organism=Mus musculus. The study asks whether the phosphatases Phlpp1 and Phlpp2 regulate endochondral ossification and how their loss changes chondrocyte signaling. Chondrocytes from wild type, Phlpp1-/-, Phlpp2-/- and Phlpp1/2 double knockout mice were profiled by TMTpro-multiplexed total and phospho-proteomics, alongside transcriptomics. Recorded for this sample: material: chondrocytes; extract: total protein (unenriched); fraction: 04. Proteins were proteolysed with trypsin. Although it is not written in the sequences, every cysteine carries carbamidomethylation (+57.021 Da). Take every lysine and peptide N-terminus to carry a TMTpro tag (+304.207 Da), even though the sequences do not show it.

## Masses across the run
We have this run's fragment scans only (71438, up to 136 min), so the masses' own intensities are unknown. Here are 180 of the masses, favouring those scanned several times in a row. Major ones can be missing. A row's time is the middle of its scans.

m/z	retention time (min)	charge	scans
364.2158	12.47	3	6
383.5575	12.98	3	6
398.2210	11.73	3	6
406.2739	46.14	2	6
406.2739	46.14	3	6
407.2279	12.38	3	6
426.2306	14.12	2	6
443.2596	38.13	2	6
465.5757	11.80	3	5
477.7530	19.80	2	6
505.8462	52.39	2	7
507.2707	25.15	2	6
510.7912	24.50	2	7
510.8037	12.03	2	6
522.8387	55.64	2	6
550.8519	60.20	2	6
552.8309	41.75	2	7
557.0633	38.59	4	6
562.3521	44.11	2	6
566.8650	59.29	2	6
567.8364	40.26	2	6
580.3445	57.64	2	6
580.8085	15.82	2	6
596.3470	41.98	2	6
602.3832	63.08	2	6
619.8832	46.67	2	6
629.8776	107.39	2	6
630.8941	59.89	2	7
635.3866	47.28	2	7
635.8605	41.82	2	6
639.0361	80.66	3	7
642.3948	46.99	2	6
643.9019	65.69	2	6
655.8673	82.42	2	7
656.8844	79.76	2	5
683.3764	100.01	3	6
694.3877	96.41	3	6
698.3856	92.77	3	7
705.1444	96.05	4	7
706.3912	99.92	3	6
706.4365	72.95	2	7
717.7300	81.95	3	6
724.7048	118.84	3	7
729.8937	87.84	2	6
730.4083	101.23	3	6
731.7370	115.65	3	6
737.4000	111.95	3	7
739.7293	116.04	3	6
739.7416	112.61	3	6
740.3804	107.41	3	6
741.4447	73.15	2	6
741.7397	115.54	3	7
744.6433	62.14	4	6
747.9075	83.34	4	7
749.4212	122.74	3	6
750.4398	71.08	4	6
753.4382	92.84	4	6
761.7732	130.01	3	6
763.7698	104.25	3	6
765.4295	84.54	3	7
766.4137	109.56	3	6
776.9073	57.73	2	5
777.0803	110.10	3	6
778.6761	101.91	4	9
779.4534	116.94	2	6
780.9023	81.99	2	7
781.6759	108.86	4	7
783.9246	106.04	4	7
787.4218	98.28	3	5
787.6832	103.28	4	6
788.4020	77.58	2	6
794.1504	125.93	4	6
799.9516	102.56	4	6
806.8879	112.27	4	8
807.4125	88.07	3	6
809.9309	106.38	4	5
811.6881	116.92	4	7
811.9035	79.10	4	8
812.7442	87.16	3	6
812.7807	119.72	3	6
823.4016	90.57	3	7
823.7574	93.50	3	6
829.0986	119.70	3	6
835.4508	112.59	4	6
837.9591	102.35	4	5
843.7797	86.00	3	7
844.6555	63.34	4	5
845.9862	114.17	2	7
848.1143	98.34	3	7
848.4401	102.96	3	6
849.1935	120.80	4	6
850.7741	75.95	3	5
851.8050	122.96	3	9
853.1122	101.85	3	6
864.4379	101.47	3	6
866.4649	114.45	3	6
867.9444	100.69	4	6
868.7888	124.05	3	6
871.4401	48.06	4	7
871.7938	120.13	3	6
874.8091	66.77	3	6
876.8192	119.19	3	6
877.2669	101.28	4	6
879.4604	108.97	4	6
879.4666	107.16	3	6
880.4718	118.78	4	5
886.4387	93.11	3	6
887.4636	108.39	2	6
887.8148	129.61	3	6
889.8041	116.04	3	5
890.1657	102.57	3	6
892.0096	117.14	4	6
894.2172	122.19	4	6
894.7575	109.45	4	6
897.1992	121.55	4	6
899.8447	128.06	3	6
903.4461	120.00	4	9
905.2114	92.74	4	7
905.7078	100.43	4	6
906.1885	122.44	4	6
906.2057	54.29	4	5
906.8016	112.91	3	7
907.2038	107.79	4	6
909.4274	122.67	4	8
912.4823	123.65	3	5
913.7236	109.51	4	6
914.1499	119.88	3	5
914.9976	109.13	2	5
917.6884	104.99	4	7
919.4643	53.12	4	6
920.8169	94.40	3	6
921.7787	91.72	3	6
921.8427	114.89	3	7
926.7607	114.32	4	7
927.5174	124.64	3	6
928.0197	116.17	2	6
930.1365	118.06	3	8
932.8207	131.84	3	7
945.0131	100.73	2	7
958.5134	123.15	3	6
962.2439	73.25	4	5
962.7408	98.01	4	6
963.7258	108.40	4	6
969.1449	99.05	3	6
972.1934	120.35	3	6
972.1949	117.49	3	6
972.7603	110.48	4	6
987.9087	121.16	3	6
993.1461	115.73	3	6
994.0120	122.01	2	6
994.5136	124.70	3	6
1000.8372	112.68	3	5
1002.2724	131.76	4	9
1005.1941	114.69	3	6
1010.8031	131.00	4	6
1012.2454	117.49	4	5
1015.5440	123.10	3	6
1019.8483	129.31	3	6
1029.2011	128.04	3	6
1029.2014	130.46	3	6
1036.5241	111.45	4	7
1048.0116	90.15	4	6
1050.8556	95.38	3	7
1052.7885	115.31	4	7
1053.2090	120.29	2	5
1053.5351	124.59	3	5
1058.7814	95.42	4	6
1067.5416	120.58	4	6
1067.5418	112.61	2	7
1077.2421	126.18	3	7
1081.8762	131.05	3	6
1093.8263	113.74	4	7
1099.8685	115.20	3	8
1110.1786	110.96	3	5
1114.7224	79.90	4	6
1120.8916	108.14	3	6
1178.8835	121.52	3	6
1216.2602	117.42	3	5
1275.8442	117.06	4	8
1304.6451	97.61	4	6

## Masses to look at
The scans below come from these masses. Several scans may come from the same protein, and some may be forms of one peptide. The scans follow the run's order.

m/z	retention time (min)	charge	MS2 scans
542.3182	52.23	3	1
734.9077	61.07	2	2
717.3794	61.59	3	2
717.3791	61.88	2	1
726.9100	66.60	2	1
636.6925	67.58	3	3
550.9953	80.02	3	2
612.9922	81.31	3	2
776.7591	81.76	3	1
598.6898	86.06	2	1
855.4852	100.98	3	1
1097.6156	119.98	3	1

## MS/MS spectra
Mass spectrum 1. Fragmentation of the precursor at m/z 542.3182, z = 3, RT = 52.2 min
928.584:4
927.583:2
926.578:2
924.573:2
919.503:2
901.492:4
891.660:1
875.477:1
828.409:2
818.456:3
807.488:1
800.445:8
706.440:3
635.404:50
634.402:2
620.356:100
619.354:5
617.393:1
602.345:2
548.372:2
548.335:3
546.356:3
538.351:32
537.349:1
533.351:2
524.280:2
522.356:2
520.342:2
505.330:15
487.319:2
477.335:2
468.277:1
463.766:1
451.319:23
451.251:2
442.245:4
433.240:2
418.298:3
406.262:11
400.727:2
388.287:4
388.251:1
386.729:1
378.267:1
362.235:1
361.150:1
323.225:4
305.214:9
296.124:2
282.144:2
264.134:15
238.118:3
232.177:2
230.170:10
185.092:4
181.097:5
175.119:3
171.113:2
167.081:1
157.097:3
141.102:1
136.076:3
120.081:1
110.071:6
Annotation:
ion	m/z
y(1)	451.32
y(2)	538.35
y(3)	635.40
y(4)	706.44
y(5)	807.49
b(1)	406.26
b(2)	505.33
b(3)	620.36
b(5)	818.46
b(6)	919.50
y(2)-H2O	520.34
y(3)-H2O	617.39
b(2)-H2O	487.32
b(3)-H2O	602.35
b(5)-H2O	800.45
b(6)-H2O	901.49
a(1)	378.27
a(2)	477.34
int PS-CO	157.10
int PS-H2O	167.08
int PS	185.09
tag ion	305.21
Candidate sequences:
* TVDPTTAPSK (prob. 99%)

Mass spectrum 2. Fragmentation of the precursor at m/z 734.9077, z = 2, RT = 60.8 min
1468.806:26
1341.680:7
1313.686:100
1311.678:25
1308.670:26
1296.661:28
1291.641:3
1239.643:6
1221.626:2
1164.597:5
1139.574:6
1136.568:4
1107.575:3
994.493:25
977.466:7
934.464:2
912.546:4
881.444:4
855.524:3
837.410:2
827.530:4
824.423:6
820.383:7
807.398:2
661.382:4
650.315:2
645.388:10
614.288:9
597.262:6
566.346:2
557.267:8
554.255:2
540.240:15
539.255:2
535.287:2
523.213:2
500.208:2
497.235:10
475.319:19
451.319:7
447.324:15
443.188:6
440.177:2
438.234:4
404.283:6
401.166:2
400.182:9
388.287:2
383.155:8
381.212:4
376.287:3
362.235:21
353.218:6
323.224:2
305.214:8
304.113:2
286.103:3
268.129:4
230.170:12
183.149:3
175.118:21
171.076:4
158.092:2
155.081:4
Annotation:
ion	m/z
y(1)	175.12
y(5)	557.27
y(6)	614.29
y(8)	824.42
y(9)	881.44
y(10)	994.49
y(11)	1107.58
b(1)	362.24
b(2)	475.32
b(4)	645.39
b(6)	855.52
b(7)	912.55
y(1)-NH3	158.09
y(4)-NH3	443.19
y(5)-H2O	539.26
y(5)-NH3	540.24
y(6)-NH3	597.26
y(8)-NH3	807.40
y(10)-NH3	977.47
a(2)	447.32
a(6)	827.53
precursor	1468.81
int P(+15.99)GP	268.13
int P(+15.99)GD	286.10
int LP(+15.99)GP	381.21
int PP(+15.99)GD	383.16
int P(+15.99)GPLG	438.23
int P(+15.99)GPLGP	535.29
tag ion	305.21
Candidate sequences:
* GLP(+15.99)GPLGPP(+15.99)GDR (prob. 75%)

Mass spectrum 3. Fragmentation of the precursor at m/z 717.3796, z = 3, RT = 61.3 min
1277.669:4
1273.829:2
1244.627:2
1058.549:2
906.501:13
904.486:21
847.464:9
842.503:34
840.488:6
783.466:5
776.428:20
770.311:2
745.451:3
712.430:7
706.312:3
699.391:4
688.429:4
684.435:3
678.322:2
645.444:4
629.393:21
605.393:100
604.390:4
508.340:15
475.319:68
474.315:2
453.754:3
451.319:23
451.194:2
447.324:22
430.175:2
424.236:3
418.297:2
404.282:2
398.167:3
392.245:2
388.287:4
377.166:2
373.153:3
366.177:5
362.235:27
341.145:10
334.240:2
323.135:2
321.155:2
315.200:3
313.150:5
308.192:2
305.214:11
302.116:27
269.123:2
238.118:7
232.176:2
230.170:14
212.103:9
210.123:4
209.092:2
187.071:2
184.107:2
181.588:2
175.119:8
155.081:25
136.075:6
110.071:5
Annotation:
ion	m/z
y(1)	451.32
y(2)	508.34
y(3)	605.39
y(6)	906.50
y(6)(2+)	453.75
b(1)	362.24
b(2)	475.32
b(4)	629.39
b(5)	776.43
b(6)	847.46
b(7)	904.49
b(11)	1244.63
y(4)-CH4SO	688.43
y(5)-CH4SO	745.45
y(6)-CH4SO	842.50
b(5)-CH4SO	712.43
b(6)-CH4SO	783.47
b(7)-CH4SO	840.49
a(1)	334.24
a(2)	447.32
int PG	155.08
int GE	187.07
int GPG	212.10
int GPGG	269.12
int PGM(+15.99)	302.12
int PGGE	341.15
int PGM(+15.99)A	373.15
int PGM(+15.99)AG	430.18
tag ion	305.21
Candidate sequences:
* GIPGM(+15.99)AGPGGEPGM(+15.99)PGK (prob. 99%)

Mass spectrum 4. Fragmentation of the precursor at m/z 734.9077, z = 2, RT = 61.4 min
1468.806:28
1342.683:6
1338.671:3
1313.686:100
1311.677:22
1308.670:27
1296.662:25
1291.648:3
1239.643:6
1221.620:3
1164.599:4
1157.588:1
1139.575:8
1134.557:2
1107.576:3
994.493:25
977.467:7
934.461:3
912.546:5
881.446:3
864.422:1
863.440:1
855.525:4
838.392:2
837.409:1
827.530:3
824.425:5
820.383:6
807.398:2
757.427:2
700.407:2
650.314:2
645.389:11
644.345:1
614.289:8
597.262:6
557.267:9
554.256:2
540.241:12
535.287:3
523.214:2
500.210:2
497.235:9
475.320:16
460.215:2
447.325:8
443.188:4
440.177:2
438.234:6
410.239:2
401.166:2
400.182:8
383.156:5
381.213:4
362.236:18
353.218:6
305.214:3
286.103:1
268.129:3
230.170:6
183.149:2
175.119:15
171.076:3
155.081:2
Annotation:
ion	m/z
y(1)	175.12
y(4)	460.22
y(5)	557.27
y(6)	614.29
y(8)	824.43
y(9)	881.45
y(10)	994.49
y(11)	1107.58
b(1)	362.24
b(2)	475.32
b(4)	645.39
b(6)	855.53
b(7)	912.55
y(4)-NH3	443.19
y(5)-NH3	540.24
y(6)-NH3	597.26
y(8)-NH3	807.40
y(9)-H2O	863.44
y(9)-NH3	864.42
y(10)-NH3	977.47
a(2)	447.33
a(6)	827.53
precursor	1468.81
int P(+15.99)GP	268.13
int P(+15.99)GD	286.10
int LP(+15.99)GP	381.21
int PP(+15.99)GD	383.16
int P(+15.99)GPLG	438.23
int P(+15.99)GPLGP	535.29
tag ion	305.21
Candidate sequences:
* GLP(+15.99)GPLGPP(+15.99)GDR (prob. 75%)

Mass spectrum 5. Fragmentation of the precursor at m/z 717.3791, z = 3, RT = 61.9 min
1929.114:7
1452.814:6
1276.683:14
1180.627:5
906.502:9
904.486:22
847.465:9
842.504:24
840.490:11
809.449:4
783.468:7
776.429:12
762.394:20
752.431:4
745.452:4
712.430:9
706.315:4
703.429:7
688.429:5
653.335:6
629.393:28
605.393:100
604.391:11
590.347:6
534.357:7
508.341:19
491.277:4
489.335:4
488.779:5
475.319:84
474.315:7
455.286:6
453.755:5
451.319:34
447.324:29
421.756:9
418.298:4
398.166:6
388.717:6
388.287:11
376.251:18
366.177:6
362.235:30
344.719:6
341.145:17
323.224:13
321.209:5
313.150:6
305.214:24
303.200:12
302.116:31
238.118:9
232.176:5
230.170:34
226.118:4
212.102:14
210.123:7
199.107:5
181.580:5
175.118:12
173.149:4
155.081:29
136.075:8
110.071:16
Same precursor as scan 3. The peaks in common include scan 3's b(5), b(6), b(7), y(1), y(2), y(3), y(6) and y(6)(2+).
Annotation:
ion	m/z
y(1)	451.32
y(2)	508.34
y(3)	605.39
y(3)(2+)	303.20
y(4)	752.43
y(5)	809.45
y(6)	906.50
y(6)(2+)	453.76
b(1)	362.24
b(2)	475.32
b(4)	629.39
b(5)	776.43
b(6)	847.47
b(7)	904.49
y(4)-CH4SO	688.43
y(5)-CH4SO	745.45
y(6)-CH4SO	842.50
y(6)-CH4SO(2+)	421.76
b(5)-CH4SO	712.43
b(6)-CH4SO	783.47
b(7)-CH4SO	840.49
b(11)-CH4SO	1180.63
a(2)	447.32
int PG	155.08
int GPG	212.10
int AGP	226.12
int PGM(+15.99)	302.12
int PGGE	341.15
tag ion	305.21
Candidate sequences:
* GIPGM(+15.99)AGPGGEPGM(+15.99)PGK (prob. 99%)

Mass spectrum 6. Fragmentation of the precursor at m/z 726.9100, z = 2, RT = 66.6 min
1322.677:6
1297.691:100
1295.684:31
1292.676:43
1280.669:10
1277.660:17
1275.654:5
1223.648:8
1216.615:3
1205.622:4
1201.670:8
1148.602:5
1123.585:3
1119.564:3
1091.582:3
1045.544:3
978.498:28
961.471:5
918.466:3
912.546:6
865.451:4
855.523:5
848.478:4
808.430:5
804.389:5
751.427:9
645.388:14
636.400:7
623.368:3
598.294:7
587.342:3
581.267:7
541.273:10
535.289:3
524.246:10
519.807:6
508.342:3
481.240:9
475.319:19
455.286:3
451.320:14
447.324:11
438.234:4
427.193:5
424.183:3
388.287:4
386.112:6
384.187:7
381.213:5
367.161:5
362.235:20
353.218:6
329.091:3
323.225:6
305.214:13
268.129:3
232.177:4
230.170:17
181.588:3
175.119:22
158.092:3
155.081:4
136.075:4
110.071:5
Annotation:
ion	m/z
y(1)	175.12
y(5)	541.27
y(6)	598.29
y(8)	808.43
y(9)	865.45
y(10)	978.50
y(11)	1091.58
b(1)	362.24
b(2)	475.32
b(4)	645.39
b(6)	855.52
b(7)	912.55
y(1)-NH3	158.09
y(4)-NH3	427.19
y(5)-NH3	524.25
y(6)-NH3	581.27
y(10)-NH3	961.47
y(10)-NH3(2+)	481.24
a(2)	447.32
int P(+15.99)GP	268.13
int PPGD	367.16
int LP(+15.99)GP	381.21
int P(+15.99)GPLG	438.23
int P(+15.99)GPLGP	535.29
tag ion	305.21
Candidate sequences:
* GLP(+15.99)GPLGPPGDR (prob. 90%)

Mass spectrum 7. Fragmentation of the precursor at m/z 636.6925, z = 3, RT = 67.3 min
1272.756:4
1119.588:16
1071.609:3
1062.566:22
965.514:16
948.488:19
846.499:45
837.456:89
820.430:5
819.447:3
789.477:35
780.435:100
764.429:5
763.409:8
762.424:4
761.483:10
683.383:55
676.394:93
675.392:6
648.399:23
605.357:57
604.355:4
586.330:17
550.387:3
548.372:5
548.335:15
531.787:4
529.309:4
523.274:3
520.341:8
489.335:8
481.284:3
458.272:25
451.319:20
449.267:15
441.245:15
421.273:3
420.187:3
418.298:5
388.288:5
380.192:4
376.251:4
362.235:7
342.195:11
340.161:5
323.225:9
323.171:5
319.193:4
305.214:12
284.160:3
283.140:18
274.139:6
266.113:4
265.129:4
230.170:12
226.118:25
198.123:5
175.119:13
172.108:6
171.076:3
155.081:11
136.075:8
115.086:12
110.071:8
Annotation:
ion	m/z
y(1)	175.12
y(4)	458.27
y(5)	529.31
y(6)	586.33
y(7)	683.38
y(7)(2+)	342.20
y(8)	780.44
y(9)	837.46
y(10)	965.51
y(11)	1062.57
y(11)(2+)	531.79
y(12)	1119.59
b(1)	362.24
b(2)	449.27
b(3)	548.34
b(4)	605.36
b(5)	676.39
b(6)	789.48
b(7)	846.50
b(9)	1071.61
y(4)-NH3	441.25
y(8)-NH3	763.41
y(9)-NH3	820.43
y(10)-NH3	948.49
y(11)-NH3(2+)	523.27
a(2)	421.27
a(3)	520.34
a(5)	648.40
a(6)	761.48
int GP	155.08
int P(+15.99)G	171.08
int PQ-CO	198.12
int PQ	226.12
int GPQ	283.14
int P(+15.99)GI	284.16
int PPGA	323.17
int GPQG	340.16
int PQGP	380.19
tag ion	305.21
Candidate sequences:
* GSVGALGPQGPPGAP(+15.99)GIR (prob. 70%)

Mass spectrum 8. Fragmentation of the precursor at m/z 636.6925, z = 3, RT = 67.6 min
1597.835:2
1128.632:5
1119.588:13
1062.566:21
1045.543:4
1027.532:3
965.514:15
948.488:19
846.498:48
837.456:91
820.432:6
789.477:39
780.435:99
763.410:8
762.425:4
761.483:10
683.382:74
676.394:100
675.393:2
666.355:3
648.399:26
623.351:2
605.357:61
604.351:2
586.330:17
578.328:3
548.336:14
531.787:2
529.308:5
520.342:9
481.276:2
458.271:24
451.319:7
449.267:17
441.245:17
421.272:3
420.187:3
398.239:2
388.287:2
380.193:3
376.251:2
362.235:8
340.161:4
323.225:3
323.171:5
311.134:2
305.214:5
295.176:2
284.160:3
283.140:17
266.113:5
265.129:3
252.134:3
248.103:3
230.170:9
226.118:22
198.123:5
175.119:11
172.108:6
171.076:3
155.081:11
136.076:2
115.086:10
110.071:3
Annotation:
ion	m/z
y(1)	175.12
y(4)	458.27
y(5)	529.31
y(6)	586.33
y(7)	683.38
y(8)	780.44
y(9)	837.46
y(10)	965.51
y(11)	1062.57
y(11)(2+)	531.79
y(12)	1119.59
b(1)	362.24
b(2)	449.27
b(3)	548.34
b(4)	605.36
b(5)	676.39
b(6)	789.48
b(7)	846.50
b(10)	1128.63
y(4)-NH3	441.25
y(7)-NH3	666.36
y(8)-NH3	763.41
y(9)-NH3	820.43
y(10)-NH3	948.49
y(11)-NH3	1045.54
a(2)	421.27
a(3)	520.34
a(5)	648.40
a(6)	761.48
int GP	155.08
int P(+15.99)G	171.08
int PQ-CO	198.12
int PQ	226.12
int GPP	252.13
int GPQ	283.14
int P(+15.99)GI	284.16
int PPGA	323.17
int GPQG	340.16
int PQGP	380.19
tag ion	305.21
Candidate sequences:
* GSVGALGPQGPPGAP(+15.99)GIR (prob. 70%)

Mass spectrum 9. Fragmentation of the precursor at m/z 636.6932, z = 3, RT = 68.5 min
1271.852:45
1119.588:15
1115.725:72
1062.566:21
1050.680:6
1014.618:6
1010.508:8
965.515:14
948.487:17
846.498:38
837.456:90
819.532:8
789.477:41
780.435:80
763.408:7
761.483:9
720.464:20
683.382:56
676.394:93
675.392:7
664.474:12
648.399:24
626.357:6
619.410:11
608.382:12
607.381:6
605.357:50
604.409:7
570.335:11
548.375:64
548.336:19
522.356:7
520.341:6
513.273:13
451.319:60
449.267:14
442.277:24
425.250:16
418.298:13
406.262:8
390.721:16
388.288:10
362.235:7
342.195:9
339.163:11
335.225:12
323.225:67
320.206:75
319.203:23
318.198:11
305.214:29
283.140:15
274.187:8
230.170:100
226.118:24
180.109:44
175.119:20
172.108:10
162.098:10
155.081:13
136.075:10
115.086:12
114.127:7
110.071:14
Annotation:
ion	m/z
y(1)	175.12
y(4)	442.28
y(6)	570.34
y(7)	683.38
y(7)(2+)	342.20
y(8)	780.44
y(8)(2+)	390.72
y(9)	837.46
y(10)	965.52
y(11)	1062.57
y(12)	1119.59
b(1)	362.24
b(2)	449.27
b(3)	548.34
b(4)	605.36
b(5)	676.39
b(6)	789.48
b(7)	846.50
y(4)-NH3	425.25
y(8)-NH3	763.41
y(10)-NH3	948.49
a(3)	520.34
a(5)	648.40
a(6)	761.48
int GP	155.08
int PQ	226.12
int GPQ	283.14
int PP(+15.99)GA	339.16
tag ion	305.21
Candidate sequences:
* GSVGALGPQGPP(+15.99)GAPGIR (prob. 90%)

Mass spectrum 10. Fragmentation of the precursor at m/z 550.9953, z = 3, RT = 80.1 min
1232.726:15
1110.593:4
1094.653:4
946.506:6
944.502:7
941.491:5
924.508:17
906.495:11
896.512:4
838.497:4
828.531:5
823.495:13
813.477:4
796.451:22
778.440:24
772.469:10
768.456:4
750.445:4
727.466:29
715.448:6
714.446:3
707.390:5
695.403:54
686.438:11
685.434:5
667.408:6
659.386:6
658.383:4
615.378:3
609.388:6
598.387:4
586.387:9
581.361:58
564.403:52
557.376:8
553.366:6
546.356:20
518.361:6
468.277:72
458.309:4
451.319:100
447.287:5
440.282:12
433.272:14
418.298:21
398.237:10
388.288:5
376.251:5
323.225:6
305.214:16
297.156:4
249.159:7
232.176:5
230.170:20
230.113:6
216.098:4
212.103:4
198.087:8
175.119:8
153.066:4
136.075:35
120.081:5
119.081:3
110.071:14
Annotation:
ion	m/z
y(1)	451.32
y(2)	564.40
y(3)	727.47
b(1)	468.28
b(2)	581.36
b(3)	695.40
b(4)	796.45
b(5)	924.51
y(4)-NH3	838.50
b(4)-H2O	778.44
b(5)-H2O	906.50
a(1)	440.28
a(2)	553.37
a(3)	667.41
a(4)	768.46
a(5)	896.51
int NT-H2O	198.09
int TQ-H2O	212.10
int NT	216.10
int TQ	230.11
imm(Y)	136.08
tag ion	305.21
Candidate sequences:
* YLNTQYIK (prob. 99%)

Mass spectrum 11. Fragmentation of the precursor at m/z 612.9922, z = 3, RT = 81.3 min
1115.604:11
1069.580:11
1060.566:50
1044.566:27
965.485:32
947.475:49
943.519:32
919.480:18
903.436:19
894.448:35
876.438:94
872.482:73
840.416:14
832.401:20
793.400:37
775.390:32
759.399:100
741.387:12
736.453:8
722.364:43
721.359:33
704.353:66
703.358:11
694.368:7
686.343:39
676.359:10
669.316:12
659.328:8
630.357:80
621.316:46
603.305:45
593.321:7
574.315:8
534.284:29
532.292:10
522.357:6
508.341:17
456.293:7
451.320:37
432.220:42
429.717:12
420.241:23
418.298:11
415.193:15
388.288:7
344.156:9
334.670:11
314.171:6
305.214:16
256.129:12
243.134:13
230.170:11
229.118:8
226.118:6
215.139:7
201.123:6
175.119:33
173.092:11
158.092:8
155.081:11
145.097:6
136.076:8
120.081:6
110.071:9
Annotation:
ion	m/z
y(1)	175.12
y(4)	432.22
y(6)	630.36
y(7)	759.40
y(8)	872.48
y(9)	943.52
y(10)	1044.57
y(11)	1115.60
b(1)	420.24
b(2)	534.28
b(3)	621.32
b(4)	722.36
b(5)	793.40
b(6)	894.45
b(7)	965.49
y(1)-NH3	158.09
y(3)-NH3	344.16
y(4)-NH3	415.19
y(7)-H2O	741.39
b(3)-H2O	603.31
b(4)-H2O	704.35
b(5)-H2O	775.39
b(6)-H2O	876.44
b(7)-H2O	947.48
b(8)-H2O	1060.57
a(3)	593.32
a(4)	694.37
int TA-CO	145.10
int TA-H2O	155.08
int TA	173.09
int EV-CO	201.12
int LE-CO	215.14
int EV	229.12
int LE	243.13
int ALE	314.17
tag ion	305.21
Candidate sequences:
* DNSTATALEVVAGER (prob. 99%)

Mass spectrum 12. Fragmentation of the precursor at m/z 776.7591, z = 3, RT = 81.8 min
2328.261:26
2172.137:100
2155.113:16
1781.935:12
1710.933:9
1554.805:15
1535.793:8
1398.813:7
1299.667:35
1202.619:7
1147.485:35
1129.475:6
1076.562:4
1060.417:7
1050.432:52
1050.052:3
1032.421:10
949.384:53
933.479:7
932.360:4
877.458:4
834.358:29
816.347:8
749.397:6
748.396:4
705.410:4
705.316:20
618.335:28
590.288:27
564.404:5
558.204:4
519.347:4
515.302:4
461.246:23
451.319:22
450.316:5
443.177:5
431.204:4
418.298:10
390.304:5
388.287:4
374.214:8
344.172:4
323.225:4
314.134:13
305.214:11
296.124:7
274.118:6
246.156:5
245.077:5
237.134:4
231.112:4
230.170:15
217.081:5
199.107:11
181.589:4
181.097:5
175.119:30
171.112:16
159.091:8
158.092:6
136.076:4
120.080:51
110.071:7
Annotation:
ion	m/z
y(1)	175.12
y(5)	618.34
y(8)	933.48
y(11)	1202.62
y(12)	1299.67
y(17)	1781.94
b(1)	418.30
b(4)	705.41
b(7)(2+)	515.30
b(14)	1710.93
y(1)-NH3	158.09
y(2)-NH3	344.17
y(3)-NH3	431.20
y(14)-NH3	1535.79
a(1)	390.30
a(2)	519.35
precursor	2328.26
imm(W)	159.09
tag ion	305.21
Candidate sequences:
* LETGAPRPPATVTN(+0.98)AVSWR (prob. 90%)

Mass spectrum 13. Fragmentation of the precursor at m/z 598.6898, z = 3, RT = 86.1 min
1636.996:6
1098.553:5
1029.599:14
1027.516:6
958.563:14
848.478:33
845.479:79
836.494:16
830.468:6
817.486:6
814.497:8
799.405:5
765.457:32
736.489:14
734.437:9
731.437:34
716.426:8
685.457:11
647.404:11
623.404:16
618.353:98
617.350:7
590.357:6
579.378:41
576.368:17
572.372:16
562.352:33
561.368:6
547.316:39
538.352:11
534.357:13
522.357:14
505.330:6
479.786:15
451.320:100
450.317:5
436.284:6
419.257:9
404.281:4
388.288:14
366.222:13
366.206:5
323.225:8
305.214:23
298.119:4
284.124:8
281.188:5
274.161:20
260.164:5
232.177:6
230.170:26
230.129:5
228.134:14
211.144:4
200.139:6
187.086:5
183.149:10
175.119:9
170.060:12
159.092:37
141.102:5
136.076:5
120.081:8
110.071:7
Annotation:
ion	m/z
y(1)	451.32
y(2)	579.38
y(3)	765.46
y(4)	836.49
b(1)	419.26
b(2)	547.32
b(3)	618.35
b(4)	731.44
b(5)	845.48
b(6)	958.56
b(7)	1029.60
y(2)-H2O	561.37
y(2)-NH3	562.35
a(3)	590.36
a(5)	817.49
int LN-CO	200.14
int LN	228.13
imm(W)	159.09
tag ion	305.21
Candidate sequences:
* NQALNIAWQK (prob. 99%)

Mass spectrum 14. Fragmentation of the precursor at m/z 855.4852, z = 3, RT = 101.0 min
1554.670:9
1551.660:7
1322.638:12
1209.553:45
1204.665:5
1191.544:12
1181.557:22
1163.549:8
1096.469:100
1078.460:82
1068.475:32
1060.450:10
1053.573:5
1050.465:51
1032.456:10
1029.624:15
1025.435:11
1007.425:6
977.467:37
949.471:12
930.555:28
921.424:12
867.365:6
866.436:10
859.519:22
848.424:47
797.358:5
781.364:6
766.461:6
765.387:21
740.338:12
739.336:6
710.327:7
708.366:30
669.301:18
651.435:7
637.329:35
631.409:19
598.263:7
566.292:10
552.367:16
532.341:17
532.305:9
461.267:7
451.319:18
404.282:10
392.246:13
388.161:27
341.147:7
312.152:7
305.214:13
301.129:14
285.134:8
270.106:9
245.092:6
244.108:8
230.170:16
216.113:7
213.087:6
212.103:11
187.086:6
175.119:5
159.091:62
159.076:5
Annotation:
ion	m/z
y(1)	451.32
y(2)	552.37
y(3)	651.44
y(4)	766.46
y(7)	1053.57
b(1)	404.28
b(2)	532.34
b(3)	631.41
b(5)	859.52
b(6)	930.56
b(7)	1029.62
tag ion	305.21
Candidate sequences:
* VQVLDAVPTNGLTDADVTK (prob. 90%)

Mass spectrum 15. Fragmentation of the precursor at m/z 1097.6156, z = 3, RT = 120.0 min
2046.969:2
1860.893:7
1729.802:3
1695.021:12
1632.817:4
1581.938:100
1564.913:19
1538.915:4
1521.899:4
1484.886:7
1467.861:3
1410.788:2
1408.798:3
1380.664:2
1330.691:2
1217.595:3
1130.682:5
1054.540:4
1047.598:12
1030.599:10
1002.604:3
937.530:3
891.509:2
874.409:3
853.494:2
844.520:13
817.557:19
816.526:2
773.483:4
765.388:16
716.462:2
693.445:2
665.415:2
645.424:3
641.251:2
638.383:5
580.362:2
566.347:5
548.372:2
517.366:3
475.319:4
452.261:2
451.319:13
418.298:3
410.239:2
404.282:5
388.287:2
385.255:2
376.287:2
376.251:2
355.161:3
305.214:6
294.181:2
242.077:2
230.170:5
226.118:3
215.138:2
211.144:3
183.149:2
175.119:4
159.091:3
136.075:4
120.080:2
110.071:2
Annotation:
ion	m/z
y(1)	451.32
y(2)	580.36
y(3)	693.45
y(6)	1047.60
b(1)	404.28
b(2)	517.37
b(3)	645.42
b(4)	716.46
b(5)	773.48
b(6)	844.52
b(7)	1030.60
a(1)	376.29
a(6)	816.53
a(7)	1002.60
int PQE	355.16
int AIPQ	410.24
imm(F)	120.08
imm(W)	159.09
tag ion	305.21
Candidate sequences:
* VLQAGAWPLTQAPSSTFAIPQELEK (prob. 90%)

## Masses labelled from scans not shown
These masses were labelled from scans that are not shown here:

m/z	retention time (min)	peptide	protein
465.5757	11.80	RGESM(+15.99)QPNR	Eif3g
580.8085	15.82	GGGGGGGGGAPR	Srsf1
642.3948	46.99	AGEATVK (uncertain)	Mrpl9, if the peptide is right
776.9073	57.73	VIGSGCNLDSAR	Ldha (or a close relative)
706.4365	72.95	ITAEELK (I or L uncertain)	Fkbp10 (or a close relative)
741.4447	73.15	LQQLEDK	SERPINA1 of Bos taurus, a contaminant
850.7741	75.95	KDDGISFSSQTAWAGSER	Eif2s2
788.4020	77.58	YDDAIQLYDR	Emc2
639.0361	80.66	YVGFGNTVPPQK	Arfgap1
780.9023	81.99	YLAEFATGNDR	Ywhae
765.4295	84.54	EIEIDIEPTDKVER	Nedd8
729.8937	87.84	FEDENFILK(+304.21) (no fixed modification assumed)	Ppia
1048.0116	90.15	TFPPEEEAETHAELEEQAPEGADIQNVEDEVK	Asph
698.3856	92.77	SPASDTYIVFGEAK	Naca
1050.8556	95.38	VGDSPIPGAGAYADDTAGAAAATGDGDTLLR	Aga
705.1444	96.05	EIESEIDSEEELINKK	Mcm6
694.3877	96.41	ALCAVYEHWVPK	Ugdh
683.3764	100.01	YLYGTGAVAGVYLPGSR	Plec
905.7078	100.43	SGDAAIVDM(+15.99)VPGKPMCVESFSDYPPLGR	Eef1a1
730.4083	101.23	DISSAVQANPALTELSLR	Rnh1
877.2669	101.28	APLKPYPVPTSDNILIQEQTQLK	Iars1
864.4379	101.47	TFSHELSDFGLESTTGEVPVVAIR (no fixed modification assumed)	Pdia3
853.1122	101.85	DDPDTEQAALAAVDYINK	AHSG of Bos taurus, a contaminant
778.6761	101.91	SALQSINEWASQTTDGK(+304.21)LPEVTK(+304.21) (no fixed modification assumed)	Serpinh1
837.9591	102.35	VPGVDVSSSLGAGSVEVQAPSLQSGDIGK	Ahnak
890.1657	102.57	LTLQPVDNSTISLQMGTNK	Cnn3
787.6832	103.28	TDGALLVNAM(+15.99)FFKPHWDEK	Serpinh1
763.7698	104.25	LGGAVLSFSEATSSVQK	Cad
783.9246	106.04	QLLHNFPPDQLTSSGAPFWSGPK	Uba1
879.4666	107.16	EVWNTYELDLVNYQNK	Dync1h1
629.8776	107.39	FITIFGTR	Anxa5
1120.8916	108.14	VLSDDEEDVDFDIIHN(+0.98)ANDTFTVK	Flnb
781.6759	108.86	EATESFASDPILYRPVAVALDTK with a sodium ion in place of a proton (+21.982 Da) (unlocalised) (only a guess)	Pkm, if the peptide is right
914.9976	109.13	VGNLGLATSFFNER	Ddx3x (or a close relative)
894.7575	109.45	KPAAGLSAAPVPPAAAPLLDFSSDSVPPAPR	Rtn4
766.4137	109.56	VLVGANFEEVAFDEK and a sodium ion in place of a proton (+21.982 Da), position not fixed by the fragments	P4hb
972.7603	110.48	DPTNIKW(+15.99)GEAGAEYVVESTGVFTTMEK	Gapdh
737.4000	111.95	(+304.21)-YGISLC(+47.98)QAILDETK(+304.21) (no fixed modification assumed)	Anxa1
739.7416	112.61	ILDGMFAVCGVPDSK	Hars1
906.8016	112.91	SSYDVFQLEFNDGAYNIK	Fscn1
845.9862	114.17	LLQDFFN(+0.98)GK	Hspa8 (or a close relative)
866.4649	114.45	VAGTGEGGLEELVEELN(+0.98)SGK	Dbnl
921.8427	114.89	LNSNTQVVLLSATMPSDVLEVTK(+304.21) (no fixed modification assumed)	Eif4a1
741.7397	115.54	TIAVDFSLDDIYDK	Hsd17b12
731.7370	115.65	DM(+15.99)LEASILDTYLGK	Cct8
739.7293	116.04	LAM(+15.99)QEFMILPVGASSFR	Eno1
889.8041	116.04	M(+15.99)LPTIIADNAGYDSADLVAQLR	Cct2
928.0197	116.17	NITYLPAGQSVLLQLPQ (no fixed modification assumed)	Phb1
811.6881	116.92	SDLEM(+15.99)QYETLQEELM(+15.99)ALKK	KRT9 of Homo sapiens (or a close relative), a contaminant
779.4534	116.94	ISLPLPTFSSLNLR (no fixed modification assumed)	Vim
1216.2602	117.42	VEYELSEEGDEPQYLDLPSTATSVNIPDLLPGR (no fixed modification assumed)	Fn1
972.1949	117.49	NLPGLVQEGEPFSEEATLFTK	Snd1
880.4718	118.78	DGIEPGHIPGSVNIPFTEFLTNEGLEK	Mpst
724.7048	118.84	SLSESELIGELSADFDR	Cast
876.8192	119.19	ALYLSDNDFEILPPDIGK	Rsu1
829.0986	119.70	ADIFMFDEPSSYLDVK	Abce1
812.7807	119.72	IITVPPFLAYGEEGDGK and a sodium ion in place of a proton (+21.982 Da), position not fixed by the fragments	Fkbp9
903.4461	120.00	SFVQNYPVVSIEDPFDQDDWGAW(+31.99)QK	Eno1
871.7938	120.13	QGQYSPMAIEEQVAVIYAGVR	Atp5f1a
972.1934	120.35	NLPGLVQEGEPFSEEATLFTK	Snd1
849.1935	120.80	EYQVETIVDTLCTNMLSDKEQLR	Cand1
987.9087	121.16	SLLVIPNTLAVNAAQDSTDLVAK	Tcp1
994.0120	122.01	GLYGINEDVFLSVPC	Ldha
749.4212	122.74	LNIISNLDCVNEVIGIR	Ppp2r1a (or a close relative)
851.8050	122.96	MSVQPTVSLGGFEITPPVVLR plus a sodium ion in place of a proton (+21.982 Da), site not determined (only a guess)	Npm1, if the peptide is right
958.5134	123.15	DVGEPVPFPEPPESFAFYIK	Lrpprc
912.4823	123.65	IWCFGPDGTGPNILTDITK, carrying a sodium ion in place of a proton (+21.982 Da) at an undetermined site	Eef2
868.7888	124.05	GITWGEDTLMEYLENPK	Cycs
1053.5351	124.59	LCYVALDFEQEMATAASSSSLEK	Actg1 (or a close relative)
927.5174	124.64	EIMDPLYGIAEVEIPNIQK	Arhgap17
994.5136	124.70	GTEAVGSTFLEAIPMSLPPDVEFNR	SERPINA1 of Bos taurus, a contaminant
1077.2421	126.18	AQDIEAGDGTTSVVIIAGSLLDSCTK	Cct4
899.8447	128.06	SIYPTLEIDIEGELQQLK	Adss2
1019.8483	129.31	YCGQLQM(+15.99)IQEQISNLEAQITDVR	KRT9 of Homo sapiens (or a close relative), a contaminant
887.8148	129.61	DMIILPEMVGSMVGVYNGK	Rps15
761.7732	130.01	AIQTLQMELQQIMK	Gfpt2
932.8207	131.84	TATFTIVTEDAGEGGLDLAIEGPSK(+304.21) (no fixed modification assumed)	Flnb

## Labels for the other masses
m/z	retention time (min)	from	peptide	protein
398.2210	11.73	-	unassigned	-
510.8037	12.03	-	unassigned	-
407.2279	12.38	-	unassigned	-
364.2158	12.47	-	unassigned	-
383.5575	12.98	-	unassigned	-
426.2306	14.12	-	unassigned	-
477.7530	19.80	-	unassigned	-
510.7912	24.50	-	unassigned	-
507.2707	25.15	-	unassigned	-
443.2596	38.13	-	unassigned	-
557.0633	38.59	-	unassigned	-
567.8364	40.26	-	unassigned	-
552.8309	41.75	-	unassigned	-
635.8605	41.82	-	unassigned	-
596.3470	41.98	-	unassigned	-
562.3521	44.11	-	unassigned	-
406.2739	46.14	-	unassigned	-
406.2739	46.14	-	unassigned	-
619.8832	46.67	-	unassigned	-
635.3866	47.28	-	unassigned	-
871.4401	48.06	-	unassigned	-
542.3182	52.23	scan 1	TVDPTTAPSK	Acp6
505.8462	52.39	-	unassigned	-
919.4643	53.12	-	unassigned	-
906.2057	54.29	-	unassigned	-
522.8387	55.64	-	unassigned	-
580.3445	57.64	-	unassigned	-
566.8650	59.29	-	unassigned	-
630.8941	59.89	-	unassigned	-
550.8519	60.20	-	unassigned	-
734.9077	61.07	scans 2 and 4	GLP(+15.99)GPLGPP(+15.99)GDR (uncertain)	Col9a3, if the peptide is right
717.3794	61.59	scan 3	GIPGM(+15.99)AGPGGEPGM(+15.99)PGK	Col9a3
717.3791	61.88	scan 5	GIPGM(+15.99)AGPGGEPGM(+15.99)PGK	Col9a3
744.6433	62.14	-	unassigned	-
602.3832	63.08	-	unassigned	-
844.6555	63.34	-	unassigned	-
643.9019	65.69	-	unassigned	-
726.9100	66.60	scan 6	GLP(+15.99)GPLGPPGDR	Col9a3
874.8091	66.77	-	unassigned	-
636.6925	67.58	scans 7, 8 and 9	GSVGALGPQGPP(+15.99)GAPGIR	Col9a3
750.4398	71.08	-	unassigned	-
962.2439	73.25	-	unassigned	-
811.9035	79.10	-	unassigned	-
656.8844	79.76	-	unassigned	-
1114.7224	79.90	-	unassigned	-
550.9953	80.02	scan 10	YLNTQYIK	Cul2
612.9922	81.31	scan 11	DNSTATALEVVAGER	Smc2
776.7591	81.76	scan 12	LETGAPRPPATVTN(+0.98)AVSWR	Ap1m1
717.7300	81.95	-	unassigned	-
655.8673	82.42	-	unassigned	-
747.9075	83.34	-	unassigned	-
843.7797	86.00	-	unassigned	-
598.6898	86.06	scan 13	NQALNIAWQK	Smc2
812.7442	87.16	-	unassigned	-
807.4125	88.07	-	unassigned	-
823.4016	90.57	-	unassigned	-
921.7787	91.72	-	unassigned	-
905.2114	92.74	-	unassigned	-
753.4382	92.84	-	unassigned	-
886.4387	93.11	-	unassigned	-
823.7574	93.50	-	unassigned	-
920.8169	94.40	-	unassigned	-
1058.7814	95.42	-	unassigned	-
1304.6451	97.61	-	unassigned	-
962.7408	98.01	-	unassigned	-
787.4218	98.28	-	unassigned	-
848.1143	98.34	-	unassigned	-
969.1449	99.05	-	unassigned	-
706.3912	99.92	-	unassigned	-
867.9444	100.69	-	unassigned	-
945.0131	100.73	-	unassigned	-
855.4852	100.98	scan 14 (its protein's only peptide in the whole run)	VQVLDAVPTNGLTDADVTK	Agpat2 (rests on one peptide)
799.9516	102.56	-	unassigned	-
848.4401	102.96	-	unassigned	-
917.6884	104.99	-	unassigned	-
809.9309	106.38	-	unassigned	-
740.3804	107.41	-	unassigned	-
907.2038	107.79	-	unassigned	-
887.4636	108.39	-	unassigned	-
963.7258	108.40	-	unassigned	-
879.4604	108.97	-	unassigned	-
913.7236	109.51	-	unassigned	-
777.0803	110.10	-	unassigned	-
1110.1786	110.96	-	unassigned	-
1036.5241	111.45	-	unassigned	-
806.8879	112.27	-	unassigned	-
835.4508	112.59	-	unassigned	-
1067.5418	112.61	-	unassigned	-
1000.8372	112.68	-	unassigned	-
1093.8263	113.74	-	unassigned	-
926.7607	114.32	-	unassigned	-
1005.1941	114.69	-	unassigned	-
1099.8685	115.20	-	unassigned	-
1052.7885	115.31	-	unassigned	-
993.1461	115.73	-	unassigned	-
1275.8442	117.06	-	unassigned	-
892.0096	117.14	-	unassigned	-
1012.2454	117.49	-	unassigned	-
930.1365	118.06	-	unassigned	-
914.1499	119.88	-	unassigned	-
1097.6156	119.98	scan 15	VLQAGAWPLTQAPSSTFAIPQELEK	Cul2
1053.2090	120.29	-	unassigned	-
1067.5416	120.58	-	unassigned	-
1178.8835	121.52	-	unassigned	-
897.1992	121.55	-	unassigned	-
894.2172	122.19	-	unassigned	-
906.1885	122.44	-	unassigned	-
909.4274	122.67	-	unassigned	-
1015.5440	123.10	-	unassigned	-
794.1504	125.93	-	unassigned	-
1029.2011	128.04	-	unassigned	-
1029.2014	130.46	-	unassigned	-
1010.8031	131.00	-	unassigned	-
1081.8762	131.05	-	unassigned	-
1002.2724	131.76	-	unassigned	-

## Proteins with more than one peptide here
- Scans 3, 5, 6 and 9: 3 peptides of Collagen, type IX, alpha 3 (Col9a3, A2ACT7). These scans cover residues 231-242, 285-301 and 381-398 of its 680 residues. Scans 2, 4, 7 and 8 may belong here too.
- Scans 10 and 15: 2 peptides of Cullin-2 (Cul2, Q9D4H8). These scans cover residues 107-114 and 511-535 of its 745 residues.
- Scans 11 and 13: 2 peptides of Structural maintenance of chromosomes protein 2 (Smc2, Q8CG48). These scans cover residues 534-548 and 1027-1036 of its 1191 residues.